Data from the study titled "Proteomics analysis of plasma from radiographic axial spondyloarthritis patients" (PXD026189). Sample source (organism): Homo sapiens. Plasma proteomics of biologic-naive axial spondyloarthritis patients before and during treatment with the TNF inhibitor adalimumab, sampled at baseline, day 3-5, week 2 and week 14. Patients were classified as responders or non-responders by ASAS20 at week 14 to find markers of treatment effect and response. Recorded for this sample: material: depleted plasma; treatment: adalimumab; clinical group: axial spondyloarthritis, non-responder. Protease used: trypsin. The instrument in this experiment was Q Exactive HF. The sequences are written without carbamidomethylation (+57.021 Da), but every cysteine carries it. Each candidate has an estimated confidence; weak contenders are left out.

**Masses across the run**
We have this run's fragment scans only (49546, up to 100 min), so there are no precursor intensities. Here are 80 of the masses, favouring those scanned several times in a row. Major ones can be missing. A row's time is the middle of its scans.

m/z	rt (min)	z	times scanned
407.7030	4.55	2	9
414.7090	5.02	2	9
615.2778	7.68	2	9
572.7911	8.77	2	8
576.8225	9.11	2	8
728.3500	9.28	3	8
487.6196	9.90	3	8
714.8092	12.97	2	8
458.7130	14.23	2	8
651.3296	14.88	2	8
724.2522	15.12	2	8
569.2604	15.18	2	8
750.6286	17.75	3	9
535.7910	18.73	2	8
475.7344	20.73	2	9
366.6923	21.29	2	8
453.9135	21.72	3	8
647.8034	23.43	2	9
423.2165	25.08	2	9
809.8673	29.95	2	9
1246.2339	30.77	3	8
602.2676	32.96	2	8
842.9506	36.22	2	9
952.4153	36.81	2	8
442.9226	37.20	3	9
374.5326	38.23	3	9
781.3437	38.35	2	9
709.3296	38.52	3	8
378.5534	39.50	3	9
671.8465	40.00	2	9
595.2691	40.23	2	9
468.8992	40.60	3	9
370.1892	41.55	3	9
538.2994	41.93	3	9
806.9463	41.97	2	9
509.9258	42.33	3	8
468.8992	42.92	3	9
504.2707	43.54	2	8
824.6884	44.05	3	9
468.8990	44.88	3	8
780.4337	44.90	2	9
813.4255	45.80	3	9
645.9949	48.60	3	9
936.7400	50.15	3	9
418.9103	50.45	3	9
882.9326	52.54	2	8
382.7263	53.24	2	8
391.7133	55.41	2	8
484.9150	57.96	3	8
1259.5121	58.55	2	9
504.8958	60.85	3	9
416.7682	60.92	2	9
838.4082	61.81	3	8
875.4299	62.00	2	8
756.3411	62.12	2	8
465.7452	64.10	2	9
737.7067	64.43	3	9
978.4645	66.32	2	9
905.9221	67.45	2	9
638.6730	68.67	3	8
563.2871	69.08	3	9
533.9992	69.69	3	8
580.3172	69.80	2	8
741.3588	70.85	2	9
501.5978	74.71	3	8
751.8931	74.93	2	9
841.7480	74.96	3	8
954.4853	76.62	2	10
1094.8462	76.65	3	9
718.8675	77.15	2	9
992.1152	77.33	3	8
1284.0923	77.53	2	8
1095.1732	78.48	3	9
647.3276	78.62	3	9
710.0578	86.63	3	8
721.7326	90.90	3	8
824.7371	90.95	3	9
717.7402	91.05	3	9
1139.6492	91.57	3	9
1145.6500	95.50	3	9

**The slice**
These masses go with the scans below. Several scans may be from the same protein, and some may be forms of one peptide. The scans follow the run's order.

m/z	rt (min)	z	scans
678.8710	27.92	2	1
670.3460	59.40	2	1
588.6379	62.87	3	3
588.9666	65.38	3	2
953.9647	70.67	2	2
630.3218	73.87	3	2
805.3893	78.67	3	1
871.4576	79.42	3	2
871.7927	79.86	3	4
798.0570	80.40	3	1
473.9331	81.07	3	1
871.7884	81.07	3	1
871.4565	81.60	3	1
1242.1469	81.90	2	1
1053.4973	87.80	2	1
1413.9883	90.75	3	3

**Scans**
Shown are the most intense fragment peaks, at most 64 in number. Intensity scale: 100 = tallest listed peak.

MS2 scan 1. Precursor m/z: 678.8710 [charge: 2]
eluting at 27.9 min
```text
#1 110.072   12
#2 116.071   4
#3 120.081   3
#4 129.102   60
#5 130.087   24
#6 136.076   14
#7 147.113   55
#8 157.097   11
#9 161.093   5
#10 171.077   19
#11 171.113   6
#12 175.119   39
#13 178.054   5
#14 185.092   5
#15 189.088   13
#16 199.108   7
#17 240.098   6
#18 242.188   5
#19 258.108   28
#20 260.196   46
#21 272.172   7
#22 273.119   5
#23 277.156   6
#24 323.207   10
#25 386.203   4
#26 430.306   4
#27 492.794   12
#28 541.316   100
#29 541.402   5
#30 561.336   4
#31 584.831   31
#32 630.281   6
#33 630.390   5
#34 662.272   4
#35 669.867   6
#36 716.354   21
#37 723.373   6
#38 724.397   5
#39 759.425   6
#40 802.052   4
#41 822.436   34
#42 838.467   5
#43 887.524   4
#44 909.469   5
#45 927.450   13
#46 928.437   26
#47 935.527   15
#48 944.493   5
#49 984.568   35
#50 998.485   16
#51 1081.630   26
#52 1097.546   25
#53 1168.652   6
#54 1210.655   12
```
Suggested sequence: STSPPKQ[+0.9840]AEAVLK - confident, 99%
Fragment assignments: 147.113 (y1); 260.196 (y2); 430.306 (y4); 630.390 (y6); 759.425 (y7); 887.524 (y8); 984.568 (y9); 492.794 (y9(2+)); 1081.630 (y10); 541.316 (y10(2+)); 1168.652 (y11); 584.831 (y11(2+)); 189.088 (b2); 927.450 (b9); 998.485 (b10); 1097.546 (b11); 1210.655 (b12); 129.102 (y1-H2O); 130.087 (y1-NH3); 242.188 (y2-H2O); 171.077 (b2-H2O); 258.108 (b3-H2O); 161.093 (a2); 669.867 (parent-H2O(2+)); 157.097 (internal-SP-CO); 171.113 (internal-AV); 185.092 (internal-SP); 323.207 (internal-PPK)

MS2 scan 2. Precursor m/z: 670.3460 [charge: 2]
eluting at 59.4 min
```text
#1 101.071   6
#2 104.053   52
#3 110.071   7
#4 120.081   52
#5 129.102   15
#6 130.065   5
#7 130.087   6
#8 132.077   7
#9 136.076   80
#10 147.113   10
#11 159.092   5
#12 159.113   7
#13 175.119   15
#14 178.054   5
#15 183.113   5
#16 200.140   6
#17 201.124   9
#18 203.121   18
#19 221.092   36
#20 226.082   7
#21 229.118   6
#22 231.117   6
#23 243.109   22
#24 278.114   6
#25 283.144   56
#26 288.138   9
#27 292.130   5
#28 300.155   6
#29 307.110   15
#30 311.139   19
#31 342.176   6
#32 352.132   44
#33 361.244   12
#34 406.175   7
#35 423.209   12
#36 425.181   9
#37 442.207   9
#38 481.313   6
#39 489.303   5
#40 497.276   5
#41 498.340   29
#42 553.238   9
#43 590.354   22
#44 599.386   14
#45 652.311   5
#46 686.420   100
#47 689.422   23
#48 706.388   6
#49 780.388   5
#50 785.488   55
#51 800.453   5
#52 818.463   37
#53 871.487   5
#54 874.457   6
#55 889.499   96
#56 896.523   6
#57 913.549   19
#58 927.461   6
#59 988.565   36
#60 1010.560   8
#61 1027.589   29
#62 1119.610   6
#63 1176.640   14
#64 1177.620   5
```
Suggested sequence: YGMVAQ[+0.9840]VTQTLK - confident, 99%
Fragment assignments: 147.113 (y1); 361.244 (y3); 489.303 (y4); 590.354 (y5); 689.422 (y6); 818.463 (y7); 889.499 (y8); 988.565 (y9); 1119.610 (y10); 1176.640 (y11); 221.092 (b2); 352.132 (b3); 129.102 (y1-H2O); 130.087 (y1-NH3); 800.453 (y7-H2O); 871.487 (y8-H2O); 183.113 (internal-VT-H2O); 201.124 (internal-VT); 203.121 (internal-MV-CO); 229.118 (internal-Q[+0.9840]V); 231.117 (internal-MV); 288.138 (internal-GMV); 300.155 (internal-VAQ[+0.9840]); 101.071 (imm Q); 104.053 (imm M); 136.076 (imm Y)

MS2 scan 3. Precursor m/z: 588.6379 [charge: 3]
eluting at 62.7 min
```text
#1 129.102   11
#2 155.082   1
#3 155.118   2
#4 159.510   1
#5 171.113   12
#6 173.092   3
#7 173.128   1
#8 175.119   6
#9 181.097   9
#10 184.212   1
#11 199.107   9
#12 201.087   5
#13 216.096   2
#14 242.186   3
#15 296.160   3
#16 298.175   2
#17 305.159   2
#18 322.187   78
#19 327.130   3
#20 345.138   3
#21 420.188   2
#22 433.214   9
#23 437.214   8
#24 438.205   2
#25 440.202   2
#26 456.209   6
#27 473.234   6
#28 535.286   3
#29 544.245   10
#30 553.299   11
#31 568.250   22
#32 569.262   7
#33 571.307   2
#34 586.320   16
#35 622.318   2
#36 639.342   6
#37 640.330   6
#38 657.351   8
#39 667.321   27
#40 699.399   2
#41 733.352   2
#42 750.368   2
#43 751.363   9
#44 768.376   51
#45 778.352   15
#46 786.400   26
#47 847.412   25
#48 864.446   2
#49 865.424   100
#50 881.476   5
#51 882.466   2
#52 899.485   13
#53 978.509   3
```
Suggested sequence: EALKESQLPTVMDFR - confident, 99%
Fragment assignments: 175.119 (y1); 322.187 (y2); 437.214 (y3); 568.250 (y4); 667.321 (y5); 768.376 (y6); 865.424 (y7); 433.214 (y7(2+)); 978.509 (y8); 201.087 (b2); 571.307 (b5); 786.400 (b7); 899.485 (b8); 305.159 (y2-NH3); 420.188 (y3-NH3); 750.368 (y6-H2O); 847.412 (y7-H2O); 296.160 (b3-H2O); 553.299 (b5-H2O); 640.330 (b6-H2O); 881.476 (b8-H2O); 882.466 (b8-NH3); 173.092 (a2); 171.113 (internal-PT-CO); 181.097 (internal-PT-H2O); 199.107 (internal-PT); 216.096 (internal-SQ); 242.186 (internal-LK); 298.175 (internal-PTV); 327.130 (internal-ESQ-H2O); 345.138 (internal-ESQ); 473.234 (internal-KESQ); 544.245 (internal-PTVMD)

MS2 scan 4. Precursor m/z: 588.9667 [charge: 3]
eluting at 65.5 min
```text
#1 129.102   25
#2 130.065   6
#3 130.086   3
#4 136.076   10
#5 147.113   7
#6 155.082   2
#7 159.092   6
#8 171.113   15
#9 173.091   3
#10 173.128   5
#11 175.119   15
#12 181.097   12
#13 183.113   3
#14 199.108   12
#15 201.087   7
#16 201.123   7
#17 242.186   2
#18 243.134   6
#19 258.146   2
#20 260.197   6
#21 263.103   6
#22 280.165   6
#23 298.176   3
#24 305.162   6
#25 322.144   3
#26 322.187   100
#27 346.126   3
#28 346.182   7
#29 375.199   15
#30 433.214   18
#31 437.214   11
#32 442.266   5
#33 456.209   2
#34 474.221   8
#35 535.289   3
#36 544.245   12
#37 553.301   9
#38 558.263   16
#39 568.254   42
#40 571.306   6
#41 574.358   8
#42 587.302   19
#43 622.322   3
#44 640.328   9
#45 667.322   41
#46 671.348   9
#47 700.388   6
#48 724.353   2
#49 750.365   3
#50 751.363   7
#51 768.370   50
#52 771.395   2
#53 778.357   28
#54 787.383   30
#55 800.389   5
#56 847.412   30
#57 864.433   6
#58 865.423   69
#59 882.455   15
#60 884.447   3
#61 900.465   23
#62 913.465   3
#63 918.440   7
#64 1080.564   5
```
Relative to scan 3, the neutral mass is about 0.99 Da heavier. Recurring here: scan 3's y1, y2, y3, y4, y5, y6, y7 and y7(2+). Shifted by that mass: scan 3's b7 to 787.383, b8 to 900.465.
Suggested sequence: EALKESQ[+0.9840]LPTVMDFR - confident, 99%
Fragment assignments: 175.119 (y1); 322.187 (y2); 437.214 (y3); 568.254 (y4); 667.322 (y5); 768.370 (y6); 865.423 (y7); 433.214 (y7(2+)); 201.087 (b2); 442.266 (b4); 571.306 (b5); 787.383 (b7); 900.465 (b8); 305.162 (y2-NH3); 750.365 (y6-H2O); 847.412 (y7-H2O); 553.301 (b5-H2O); 640.328 (b6-H2O); 882.455 (b8-H2O); 1080.564 (b10-H2O); 173.091 (a2); 171.113 (internal-PT-CO); 173.128 (internal-TV-CO); 181.097 (internal-PT-H2O); 183.113 (internal-TV-H2O); 199.108 (internal-PT); 201.123 (internal-TV); 242.186 (internal-LK); 243.134 (internal-Q[+0.9840]L); 258.146 (internal-KE); 263.103 (internal-DF); 280.165 (internal-PTV-H2O); 298.176 (internal-PTV); 346.126 (internal-ESQ[+0.9840]); 474.221 (internal-KESQ[+0.9840]); 544.245 (internal-PTVMD)

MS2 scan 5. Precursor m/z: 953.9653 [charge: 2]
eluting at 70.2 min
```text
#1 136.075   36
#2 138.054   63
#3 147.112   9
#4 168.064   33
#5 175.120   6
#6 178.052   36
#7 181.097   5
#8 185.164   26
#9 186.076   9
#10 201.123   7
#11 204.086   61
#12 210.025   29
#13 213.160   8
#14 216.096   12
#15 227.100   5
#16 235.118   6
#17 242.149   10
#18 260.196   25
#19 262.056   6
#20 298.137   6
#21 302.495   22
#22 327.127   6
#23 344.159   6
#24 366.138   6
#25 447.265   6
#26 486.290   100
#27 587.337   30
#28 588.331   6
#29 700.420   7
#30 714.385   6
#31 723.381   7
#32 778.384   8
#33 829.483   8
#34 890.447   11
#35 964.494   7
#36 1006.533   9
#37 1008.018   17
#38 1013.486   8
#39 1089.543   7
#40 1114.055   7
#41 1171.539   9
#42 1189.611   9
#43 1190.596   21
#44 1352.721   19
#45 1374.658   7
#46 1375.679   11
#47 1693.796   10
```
Suggested sequence: VIGNM[+15.9949]GQTMEQ[+0.9840]LTPELK as its M+1 isotope - leaning, 65%; else VIGN[+0.9840]M[+15.9949]GQTMEQ[+0.9840]LTPELK - doubtful, 20%
Fragment assignments for the leading candidate: 147.112 (y1); 260.196 (y2); 486.290 (y4); 587.337 (y5); 700.420 (y6); 1089.543 (y9); 1190.596 (y10); 1375.679 (y12); 1693.796 (y15); 213.160 (b2); 185.164 (a2)

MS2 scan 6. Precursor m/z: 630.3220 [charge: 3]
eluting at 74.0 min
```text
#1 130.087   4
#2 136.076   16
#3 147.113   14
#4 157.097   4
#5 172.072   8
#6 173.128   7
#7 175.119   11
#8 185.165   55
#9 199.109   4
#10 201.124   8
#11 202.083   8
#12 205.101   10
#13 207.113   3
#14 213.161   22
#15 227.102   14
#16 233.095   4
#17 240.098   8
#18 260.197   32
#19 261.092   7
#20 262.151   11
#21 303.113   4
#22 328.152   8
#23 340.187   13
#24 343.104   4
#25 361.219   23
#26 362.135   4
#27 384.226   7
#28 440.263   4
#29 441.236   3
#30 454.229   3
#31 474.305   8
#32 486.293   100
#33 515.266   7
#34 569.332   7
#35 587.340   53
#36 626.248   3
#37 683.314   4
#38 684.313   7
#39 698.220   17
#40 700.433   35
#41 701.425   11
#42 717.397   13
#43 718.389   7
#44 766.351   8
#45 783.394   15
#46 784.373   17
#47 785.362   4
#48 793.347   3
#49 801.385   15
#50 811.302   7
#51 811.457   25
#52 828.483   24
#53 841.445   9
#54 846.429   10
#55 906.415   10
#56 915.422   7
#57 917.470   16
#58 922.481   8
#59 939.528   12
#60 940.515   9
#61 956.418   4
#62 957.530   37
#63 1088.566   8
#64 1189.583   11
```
Suggested sequence: VIGNMGQTMEQLTPELK - confident, 99%
Fragment assignments: 147.113 (y1); 260.197 (y2); 486.293 (y4); 587.340 (y5); 828.483 (y7); 957.530 (y8); 1088.566 (y9); 213.161 (b2); 384.226 (b4); 515.266 (b5); 130.087 (y1-NH3); 569.332 (y5-H2O); 811.457 (y7-NH3); 683.314 (b7-NH3); 784.373 (b8-NH3); 185.165 (a2); 172.072 (internal-GN); 199.109 (internal-TP); 205.101 (internal-TM-CO); 227.102 (internal-PE); 233.095 (internal-TM); 261.092 (internal-ME); 303.113 (internal-GNM); 328.152 (internal-TPE); 340.187 (internal-PEL); 441.236 (internal-LTPE)

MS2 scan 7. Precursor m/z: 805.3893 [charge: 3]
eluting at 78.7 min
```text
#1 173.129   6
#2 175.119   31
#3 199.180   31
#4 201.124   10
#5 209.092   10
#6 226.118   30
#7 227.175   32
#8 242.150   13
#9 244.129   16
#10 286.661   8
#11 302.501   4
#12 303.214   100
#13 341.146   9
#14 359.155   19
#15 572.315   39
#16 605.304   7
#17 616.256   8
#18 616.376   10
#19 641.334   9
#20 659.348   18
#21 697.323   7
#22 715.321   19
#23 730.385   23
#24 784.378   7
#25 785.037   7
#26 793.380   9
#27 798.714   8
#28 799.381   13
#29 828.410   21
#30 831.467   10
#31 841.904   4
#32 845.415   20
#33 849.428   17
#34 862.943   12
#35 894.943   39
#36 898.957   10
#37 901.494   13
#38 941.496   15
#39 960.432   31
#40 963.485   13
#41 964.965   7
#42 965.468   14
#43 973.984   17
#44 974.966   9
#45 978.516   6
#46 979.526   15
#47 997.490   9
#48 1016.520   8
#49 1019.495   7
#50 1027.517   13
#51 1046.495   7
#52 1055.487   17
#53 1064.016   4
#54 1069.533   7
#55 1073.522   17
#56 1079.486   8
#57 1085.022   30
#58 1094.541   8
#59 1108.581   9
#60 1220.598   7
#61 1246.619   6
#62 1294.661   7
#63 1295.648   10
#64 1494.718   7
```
Suggested sequence: no reliable match

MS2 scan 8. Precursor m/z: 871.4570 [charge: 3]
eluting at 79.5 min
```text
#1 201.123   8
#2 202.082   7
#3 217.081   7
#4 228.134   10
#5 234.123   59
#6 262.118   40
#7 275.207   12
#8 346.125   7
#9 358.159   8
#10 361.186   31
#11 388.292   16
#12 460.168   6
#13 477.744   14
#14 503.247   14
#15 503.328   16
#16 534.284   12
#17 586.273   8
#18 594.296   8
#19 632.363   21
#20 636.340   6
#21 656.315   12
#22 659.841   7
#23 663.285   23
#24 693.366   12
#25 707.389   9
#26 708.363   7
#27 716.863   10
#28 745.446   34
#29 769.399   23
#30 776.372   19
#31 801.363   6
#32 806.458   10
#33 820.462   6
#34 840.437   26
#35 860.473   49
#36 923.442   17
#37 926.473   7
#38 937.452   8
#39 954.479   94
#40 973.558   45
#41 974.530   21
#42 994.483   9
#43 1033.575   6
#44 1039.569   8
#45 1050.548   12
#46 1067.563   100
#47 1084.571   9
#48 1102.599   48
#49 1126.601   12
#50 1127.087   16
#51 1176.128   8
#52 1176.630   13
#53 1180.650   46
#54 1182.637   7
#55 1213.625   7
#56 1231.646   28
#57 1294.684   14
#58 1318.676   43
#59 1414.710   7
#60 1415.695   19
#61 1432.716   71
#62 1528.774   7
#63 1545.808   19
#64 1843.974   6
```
Suggested sequence: NFVASHIANILNSEELDIQ[+0.9840]DLKK - confident, 98%
Fragment assignments: 275.207 (y2); 388.292 (y3); 632.363 (y5); 745.446 (y6); 860.473 (y7); 973.558 (y8); 1102.599 (y9); 1231.646 (y10); 1318.676 (y11); 659.841 (y11(2+)); 1432.716 (y12); 716.863 (y12(2+)); 1545.808 (y13); 1843.974 (y16); 1126.601 (y20(2+)); 1176.128 (y21(2+)); 262.118 (b2); 361.186 (b3); 656.315 (b6); 769.399 (b7); 840.437 (b8); 954.479 (b9); 477.744 (b9(2+)); 1067.563 (b10); 534.284 (b10(2+)); 1180.650 (b11); 1294.684 (b12); 1213.625 (y10-H2O); 1414.710 (y12-H2O); 1415.695 (y12-NH3); 1528.774 (y13-NH3); 937.452 (b9-NH3); 234.123 (a2); 1039.569 (a10); 202.082 (internal-NS); 217.081 (internal-SE); 228.134 (internal-NI); 346.125 (internal-SEE); 358.159 (internal-ELD); 460.168 (internal-NSEE); 1176.630 (y21(2+) isotope)

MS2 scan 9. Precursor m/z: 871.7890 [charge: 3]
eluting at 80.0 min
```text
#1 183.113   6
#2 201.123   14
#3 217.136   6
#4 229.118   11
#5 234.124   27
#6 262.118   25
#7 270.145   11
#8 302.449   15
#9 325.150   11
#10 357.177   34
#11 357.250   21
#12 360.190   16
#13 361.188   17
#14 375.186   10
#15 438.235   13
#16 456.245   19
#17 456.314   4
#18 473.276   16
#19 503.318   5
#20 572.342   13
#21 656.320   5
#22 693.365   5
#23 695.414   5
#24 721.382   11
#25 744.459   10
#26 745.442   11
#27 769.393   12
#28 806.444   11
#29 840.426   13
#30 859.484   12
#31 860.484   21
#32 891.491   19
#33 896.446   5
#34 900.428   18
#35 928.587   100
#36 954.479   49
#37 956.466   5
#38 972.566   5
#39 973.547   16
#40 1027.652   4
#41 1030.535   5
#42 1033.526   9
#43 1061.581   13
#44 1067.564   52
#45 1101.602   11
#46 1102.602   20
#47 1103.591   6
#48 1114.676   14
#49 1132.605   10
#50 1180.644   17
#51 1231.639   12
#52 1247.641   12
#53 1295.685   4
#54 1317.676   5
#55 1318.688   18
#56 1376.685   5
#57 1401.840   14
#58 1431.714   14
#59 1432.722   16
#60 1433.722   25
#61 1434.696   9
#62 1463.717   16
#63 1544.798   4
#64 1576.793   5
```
Suggested sequence: NFVASHIANILN[+0.9840]SEELDIQDLKK as its M+1 isotope - tentative, 45%; else NFVASHIANILNSEELDIQ[+0.9840]DLKK as its M+1 isotope - tentative, 40%; else NFVASHIANILN[+0.9840]SEELDIQ[+0.9840]DLKK - doubtful, 5%
Fragment assignments for the leading candidate: 503.318 (y4); 744.459 (y6); 859.484 (y7); 972.566 (y8); 1101.602 (y9); 1317.676 (y11); 1432.722 (y12); 262.118 (b2); 361.188 (b3); 656.320 (b6); 769.393 (b7); 840.426 (b8); 954.479 (b9); 1067.564 (b10); 1180.644 (b11); 1295.685 (b12); 234.124 (a2); 357.177 (internal-DIQ); 456.245 (internal-NILN[+0.9840]); 860.484 (y7 isotope); 1102.602 (y9 isotope); 1318.688 (y11 isotope); 1433.722 (y12 isotope)

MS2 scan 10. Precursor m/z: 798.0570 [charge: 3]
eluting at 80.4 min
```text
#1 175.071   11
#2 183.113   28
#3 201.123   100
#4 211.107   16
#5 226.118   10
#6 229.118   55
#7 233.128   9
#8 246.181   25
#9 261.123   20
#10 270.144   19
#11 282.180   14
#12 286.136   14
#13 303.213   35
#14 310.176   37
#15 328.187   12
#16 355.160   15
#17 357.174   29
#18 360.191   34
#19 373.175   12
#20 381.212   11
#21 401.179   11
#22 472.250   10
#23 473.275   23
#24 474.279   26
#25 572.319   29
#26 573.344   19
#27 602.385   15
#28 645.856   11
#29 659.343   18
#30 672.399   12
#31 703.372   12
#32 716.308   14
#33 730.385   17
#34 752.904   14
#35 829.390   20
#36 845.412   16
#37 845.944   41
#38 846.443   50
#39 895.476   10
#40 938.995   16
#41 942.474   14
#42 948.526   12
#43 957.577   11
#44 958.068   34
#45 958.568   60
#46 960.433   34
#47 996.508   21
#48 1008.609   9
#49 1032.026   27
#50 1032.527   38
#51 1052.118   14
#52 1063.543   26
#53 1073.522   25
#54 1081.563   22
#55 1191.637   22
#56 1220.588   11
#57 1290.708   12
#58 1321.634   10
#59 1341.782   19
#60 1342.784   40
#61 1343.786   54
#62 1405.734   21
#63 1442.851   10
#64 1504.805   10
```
Suggested sequence: DKDQ[+0.9840]EVLLQTFLDDASPGDKR as its M+1 isotope - tentative, 50%; else DKDQ[+0.9840]EVLLQ[+0.9840]TFLDDASPGDKR - doubtful, 35%
Fragment assignments for the leading candidate: 303.213 (y2); 572.319 (y5); 659.343 (y6); 730.385 (y7); 845.412 (y8); 960.433 (y9); 1073.522 (y10); 1220.588 (y11); 1321.634 (y12); 716.308 (b6); 829.390 (b7); 942.474 (b8); 226.118 (b2-H2O)

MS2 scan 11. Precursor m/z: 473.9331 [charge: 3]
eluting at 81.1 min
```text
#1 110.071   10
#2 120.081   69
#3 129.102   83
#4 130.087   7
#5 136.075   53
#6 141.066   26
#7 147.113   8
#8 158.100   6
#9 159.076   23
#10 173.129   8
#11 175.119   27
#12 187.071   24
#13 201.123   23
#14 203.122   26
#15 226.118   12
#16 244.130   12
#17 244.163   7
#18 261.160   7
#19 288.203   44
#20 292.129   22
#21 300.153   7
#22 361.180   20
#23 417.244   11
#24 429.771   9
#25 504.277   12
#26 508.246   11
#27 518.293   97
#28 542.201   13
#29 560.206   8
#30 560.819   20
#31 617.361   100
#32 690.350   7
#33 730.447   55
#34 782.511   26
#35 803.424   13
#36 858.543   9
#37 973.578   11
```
Suggested sequence: AN[+0.9840]LFN[+0.9840]KLVTELR - confident, 98%
Fragment assignments: 175.119 (y1); 288.203 (y2); 417.244 (y3); 518.293 (y4); 617.361 (y5); 730.447 (y6); 858.543 (y7); 429.771 (y7(2+)); 973.578 (y8); 560.819 (y9(2+)); 187.071 (b2); 300.153 (b3); 690.350 (b6); 803.424 (b7); 159.076 (a2); 173.129 (internal-VT-CO); 201.123 (internal-VT); 244.130 (internal-N[+0.9840]K); 261.160 (internal-LF); 504.277 (internal-LFN[+0.9840]K); 120.081 (imm F)

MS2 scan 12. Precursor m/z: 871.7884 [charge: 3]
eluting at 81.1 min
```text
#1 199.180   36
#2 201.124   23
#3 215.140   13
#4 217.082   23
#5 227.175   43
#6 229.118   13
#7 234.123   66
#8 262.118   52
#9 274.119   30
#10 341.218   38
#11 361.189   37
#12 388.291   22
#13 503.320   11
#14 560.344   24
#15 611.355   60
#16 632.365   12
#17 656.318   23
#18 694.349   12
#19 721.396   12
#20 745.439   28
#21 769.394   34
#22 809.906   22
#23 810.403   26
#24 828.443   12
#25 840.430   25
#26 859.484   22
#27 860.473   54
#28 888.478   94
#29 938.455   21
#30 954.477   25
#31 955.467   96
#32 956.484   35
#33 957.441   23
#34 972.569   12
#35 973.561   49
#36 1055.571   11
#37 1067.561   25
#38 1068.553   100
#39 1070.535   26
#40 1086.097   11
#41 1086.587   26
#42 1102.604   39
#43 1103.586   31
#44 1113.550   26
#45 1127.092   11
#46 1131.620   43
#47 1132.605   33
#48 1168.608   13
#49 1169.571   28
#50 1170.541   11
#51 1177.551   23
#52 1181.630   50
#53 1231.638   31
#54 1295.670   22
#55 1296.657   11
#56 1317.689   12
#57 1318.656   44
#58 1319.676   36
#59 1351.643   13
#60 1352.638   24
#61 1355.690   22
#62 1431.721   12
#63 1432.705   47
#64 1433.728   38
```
Against scan 8, this peptide measures about 0.99 Da heavier. Shared peaks include scan 8's y5, y6, y7, y8, y9, y10, y11 and y12. Shifted by that mass, divided by the ion's charge: scan 8's b9 to 955.467, b10 to 1068.553, b11 to 1181.630, b12 to 1295.670, y20(2+) to 1127.092.
Suggested sequence: NFVASHIAN[+0.9840]ILNSEELDIQ[+0.9840]DLKK - fairly confident, 95%
Fragment assignments: 388.291 (y3); 503.320 (y4); 632.365 (y5); 745.439 (y6); 860.473 (y7); 973.561 (y8); 1102.604 (y9); 1231.638 (y10); 1318.656 (y11); 1432.705 (y12); 1127.092 (y20(2+)); 262.118 (b2); 361.189 (b3); 656.318 (b6); 769.394 (b7); 840.430 (b8); 955.467 (b9); 1068.553 (b10); 1181.630 (b11); 1295.670 (b12); 1113.550 (b20(2+)); 938.455 (b9-NH3); 234.123 (a2); 199.180 (internal-IL-CO); 201.124 (internal-N[+0.9840]I-CO); 217.082 (internal-SE); 227.175 (internal-IL); 229.118 (internal-N[+0.9840]I); 341.218 (internal-ILN)

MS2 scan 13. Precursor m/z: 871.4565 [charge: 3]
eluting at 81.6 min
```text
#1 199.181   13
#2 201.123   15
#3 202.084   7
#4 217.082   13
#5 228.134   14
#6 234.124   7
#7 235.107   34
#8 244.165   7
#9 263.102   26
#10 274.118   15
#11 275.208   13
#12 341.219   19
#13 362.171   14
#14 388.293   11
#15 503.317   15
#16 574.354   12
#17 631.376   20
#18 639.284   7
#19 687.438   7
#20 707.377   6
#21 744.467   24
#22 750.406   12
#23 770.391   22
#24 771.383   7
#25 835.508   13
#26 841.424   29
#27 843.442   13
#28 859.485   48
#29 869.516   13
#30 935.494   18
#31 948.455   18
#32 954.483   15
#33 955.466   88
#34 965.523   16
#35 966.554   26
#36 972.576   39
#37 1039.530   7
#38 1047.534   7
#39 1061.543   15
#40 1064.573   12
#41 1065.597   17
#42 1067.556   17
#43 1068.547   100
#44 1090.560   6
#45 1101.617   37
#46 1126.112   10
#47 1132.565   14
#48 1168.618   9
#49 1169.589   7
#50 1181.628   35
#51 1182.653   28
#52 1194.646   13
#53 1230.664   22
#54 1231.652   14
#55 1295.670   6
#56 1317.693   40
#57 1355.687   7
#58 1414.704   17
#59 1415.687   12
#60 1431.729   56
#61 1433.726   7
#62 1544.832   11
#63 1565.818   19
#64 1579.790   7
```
Relative to scan 12, this peptide measures about 1.00 Da lighter. Recurring here: scan 12's b9, b10, b11, b12, y3 and y4. Shifted by that mass: scan 12's y5 to 631.376, y7 to 859.485, y8 to 972.576, y9 to 1101.617, y10 to 1230.664.
Suggested sequence: N[+0.9840]FVASHIANILNSEELDIQDLKK - confident, 98%
Fragment assignments: 275.208 (y2); 388.293 (y3); 503.317 (y4); 631.376 (y5); 744.467 (y6); 859.485 (y7); 972.576 (y8); 1101.617 (y9); 1230.664 (y10); 1317.693 (y11); 1431.729 (y12); 1544.832 (y13); 1126.112 (y20(2+)); 263.102 (b2); 362.171 (b3); 770.391 (b7); 841.424 (b8); 955.466 (b9); 1068.547 (b10); 1181.628 (b11); 1295.670 (b12); 1169.589 (b21(2+)); 1414.704 (y12-NH3); 707.377 (y12-H2O(2+)); 639.284 (b6-H2O); 235.107 (a2); 202.084 (internal-NS); 217.082 (internal-SE); 228.134 (internal-NI); 341.219 (internal-NIL)

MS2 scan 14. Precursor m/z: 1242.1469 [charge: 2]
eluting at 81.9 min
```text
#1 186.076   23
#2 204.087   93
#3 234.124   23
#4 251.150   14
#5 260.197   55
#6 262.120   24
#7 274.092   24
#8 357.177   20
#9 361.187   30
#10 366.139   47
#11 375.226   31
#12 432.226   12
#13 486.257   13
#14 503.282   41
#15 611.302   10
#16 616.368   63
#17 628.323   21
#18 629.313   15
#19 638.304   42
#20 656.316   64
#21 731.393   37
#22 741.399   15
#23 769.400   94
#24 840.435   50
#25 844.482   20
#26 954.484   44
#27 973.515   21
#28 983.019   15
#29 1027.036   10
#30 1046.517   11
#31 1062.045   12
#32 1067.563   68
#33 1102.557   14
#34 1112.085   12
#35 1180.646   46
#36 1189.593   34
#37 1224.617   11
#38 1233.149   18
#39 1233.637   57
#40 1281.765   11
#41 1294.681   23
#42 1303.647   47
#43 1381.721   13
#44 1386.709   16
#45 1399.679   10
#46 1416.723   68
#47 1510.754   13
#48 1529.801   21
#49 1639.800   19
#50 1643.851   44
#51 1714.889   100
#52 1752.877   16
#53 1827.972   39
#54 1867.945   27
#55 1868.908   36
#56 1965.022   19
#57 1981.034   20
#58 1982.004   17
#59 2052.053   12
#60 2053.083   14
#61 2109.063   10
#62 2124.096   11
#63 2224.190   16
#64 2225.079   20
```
Against scan 8, the neutral mass is about 129.07 Da lighter. Shared peaks include scan 8's b3, b6, b7, b8, b9, b10, b11 and b12. Shifted by that mass: scan 8's y5 to 503.282 (y4 here), y6 to 616.368 (y5 here), y7 to 731.393 (y6 here), y8 to 844.482 (y7 here), y9 to 973.515 (y8 here).
Suggested sequence: NFVASHIANILNSEELDIQDLK - confident, 99%
Fragment assignments: 260.197 (y2); 375.226 (y3); 503.282 (y4); 616.368 (y5); 731.393 (y6); 844.482 (y7); 973.515 (y8); 1102.557 (y9); 1189.593 (y10); 1303.647 (y11); 1416.723 (y12); 1529.801 (y13); 1643.851 (y14); 1714.889 (y15); 1827.972 (y16); 1965.022 (y17); 983.019 (y17(2+)); 2052.053 (y18); 1062.045 (y19(2+)); 262.120 (b2); 361.187 (b3); 432.226 (b4); 656.316 (b6); 769.400 (b7); 840.435 (b8); 954.484 (b9); 1067.563 (b10); 1180.646 (b11); 1294.681 (b12); 1381.721 (b13); 1510.754 (b14); 1639.800 (b15); 1752.877 (b16); 1867.945 (b17); 1981.034 (b18); 2109.063 (b19); 486.257 (y4-NH3); 1399.679 (y12-NH3); 638.304 (b6-H2O); 1046.517 (b19-NH3(2+)); 234.124 (a2); 628.323 (a6); 741.399 (a7); 1233.149 (parent-H2O(2+)); 1233.637 (parent-NH3(2+)); 251.150 (internal-HI); 357.177 (internal-DIQ)

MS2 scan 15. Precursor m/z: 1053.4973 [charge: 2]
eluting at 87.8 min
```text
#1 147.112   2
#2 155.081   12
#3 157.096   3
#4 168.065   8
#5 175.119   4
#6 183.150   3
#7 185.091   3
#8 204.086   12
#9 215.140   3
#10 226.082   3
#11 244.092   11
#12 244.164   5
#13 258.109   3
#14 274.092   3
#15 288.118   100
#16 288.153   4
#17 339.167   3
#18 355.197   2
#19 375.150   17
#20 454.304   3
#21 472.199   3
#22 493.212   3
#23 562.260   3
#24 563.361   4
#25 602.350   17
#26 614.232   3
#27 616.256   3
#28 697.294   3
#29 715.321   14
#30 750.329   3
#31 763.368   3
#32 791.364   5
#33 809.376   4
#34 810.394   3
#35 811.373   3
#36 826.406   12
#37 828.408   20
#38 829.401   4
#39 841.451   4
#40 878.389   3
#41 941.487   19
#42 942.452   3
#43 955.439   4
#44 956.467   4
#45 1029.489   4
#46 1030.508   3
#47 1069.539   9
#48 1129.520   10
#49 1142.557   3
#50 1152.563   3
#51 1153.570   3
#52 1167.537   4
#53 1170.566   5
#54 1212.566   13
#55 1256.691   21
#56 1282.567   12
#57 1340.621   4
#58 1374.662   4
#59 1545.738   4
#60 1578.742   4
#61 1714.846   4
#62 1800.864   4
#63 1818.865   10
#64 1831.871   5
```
Suggested sequence: DKDQEVLLQTFLDDASPGD - fairly confident, 90%
Fragment assignments: 288.118 (y3); 375.150 (y4); 616.256 (b5); 715.321 (b6); 828.408 (b7); 941.487 (b8); 1069.539 (b9); 1818.865 (b16); 810.394 (b7-H2O); 811.373 (b7-NH3); 1153.570 (b10-NH3); 1800.864 (b16-H2O); 155.081 (internal-PG); 157.096 (internal-SP-CO); 185.091 (internal-SP); 244.092 (internal-DQ); 258.109 (internal-QE); 454.304 (internal-VLLQ); 472.199 (internal-DQEV)

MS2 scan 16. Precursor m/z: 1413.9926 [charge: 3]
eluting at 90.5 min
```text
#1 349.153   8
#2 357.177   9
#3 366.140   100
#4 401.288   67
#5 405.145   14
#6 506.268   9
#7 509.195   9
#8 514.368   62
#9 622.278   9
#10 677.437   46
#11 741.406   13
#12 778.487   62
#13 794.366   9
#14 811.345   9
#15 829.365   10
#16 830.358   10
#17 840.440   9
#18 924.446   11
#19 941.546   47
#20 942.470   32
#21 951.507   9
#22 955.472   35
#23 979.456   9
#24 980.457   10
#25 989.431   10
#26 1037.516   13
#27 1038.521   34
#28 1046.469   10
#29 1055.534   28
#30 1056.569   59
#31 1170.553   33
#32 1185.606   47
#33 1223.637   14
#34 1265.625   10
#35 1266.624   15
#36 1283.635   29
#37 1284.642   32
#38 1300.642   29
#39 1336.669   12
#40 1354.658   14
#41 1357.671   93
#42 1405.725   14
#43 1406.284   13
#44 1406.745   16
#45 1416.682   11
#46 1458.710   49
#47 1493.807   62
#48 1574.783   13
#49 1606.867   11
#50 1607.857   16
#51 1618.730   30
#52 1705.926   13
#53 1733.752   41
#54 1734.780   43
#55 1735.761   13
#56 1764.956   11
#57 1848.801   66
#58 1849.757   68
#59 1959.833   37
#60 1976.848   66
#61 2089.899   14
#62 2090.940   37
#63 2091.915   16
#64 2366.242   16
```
Suggested sequence: TNPTGTQELLDIANYLM[+15.9949]EQIQDDCTGDEDYTYLILR as its M+2 isotope - fairly confident, 95%
Fragment assignments: 401.288 (y3); 514.368 (y4); 677.437 (y5); 778.487 (y6); 941.546 (y7); 1056.569 (y8); 1185.606 (y9); 1300.642 (y10); 1357.671 (y11); 1458.710 (y12); 1618.730 (y13); 1733.752 (y14); 1848.801 (y15); 1976.848 (y16); 2089.899 (y17); 829.365 (b8); 942.470 (b9); 1055.534 (b10); 1170.553 (b11); 1283.635 (b12); 1354.658 (b13); 1959.833 (y16-NH3); 811.345 (b8-H2O); 924.446 (b9-H2O); 1037.516 (b10-H2O); 1038.521 (b10-NH3); 1265.625 (b12-H2O); 1266.624 (b12-NH3); 1336.669 (b13-H2O); 357.177 (internal-IQD); 405.145 (internal-M[+15.9949]EQ); 1284.642 (b12 isotope)

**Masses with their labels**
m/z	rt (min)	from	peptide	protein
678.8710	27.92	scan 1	STSPPKQ[+0.9840]AEAVLK	APOB
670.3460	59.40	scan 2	YGMVAQ[+0.9840]VTQTLK	APOB
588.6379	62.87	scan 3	EALKESQLPTVMDFR	APOB
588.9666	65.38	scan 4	EALKESQ[+0.9840]LPTVMDFR	APOB
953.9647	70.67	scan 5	VIGNM[+15.9949]GQTMEQ[+0.9840]LTPELK as its M+1 isotope (uncertain)	APOB
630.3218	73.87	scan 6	VIGNMGQTMEQLTPELK	APOB
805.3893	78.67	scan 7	unassigned	-
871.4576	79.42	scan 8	NFVASHIANILNSEELDIQ[+0.9840]DLKK	APOB
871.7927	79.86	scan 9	NFVASHIANILN[+0.9840]SEELDIQDLKK as its M+1 isotope (uncertain)	APOB
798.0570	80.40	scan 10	DKDQ[+0.9840]EVLLQTFLDDASPGDKR as its M+1 isotope (uncertain)	APOB
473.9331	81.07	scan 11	AN[+0.9840]LFN[+0.9840]KLVTELR	APOB
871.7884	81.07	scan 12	NFVASHIAN[+0.9840]ILNSEELDIQ[+0.9840]DLKK	APOB
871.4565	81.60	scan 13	N[+0.9840]FVASHIANILNSEELDIQDLKK	APOB
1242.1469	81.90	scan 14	NFVASHIANILNSEELDIQDLK	APOB
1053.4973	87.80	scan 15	DKDQEVLLQTFLDDASPGD	APOB
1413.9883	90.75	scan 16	TNPTGTQELLDIANYLM[+15.9949]EQIQDDCTGDEDYTYLILR as its M+2 isotope	APOB

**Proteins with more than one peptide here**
- Scans 1, 2, 3, 4, 5, 6, 8, 9, 10, 11, 12, 13, 14, 15 and 16: 10 peptides of Apolipoprotein B-100 (APOB, P04114). These scans cover residues 276-287, 315-327, 345-356, 455-507, 538-558, 591-613 and 617-631 of its 4563 residues.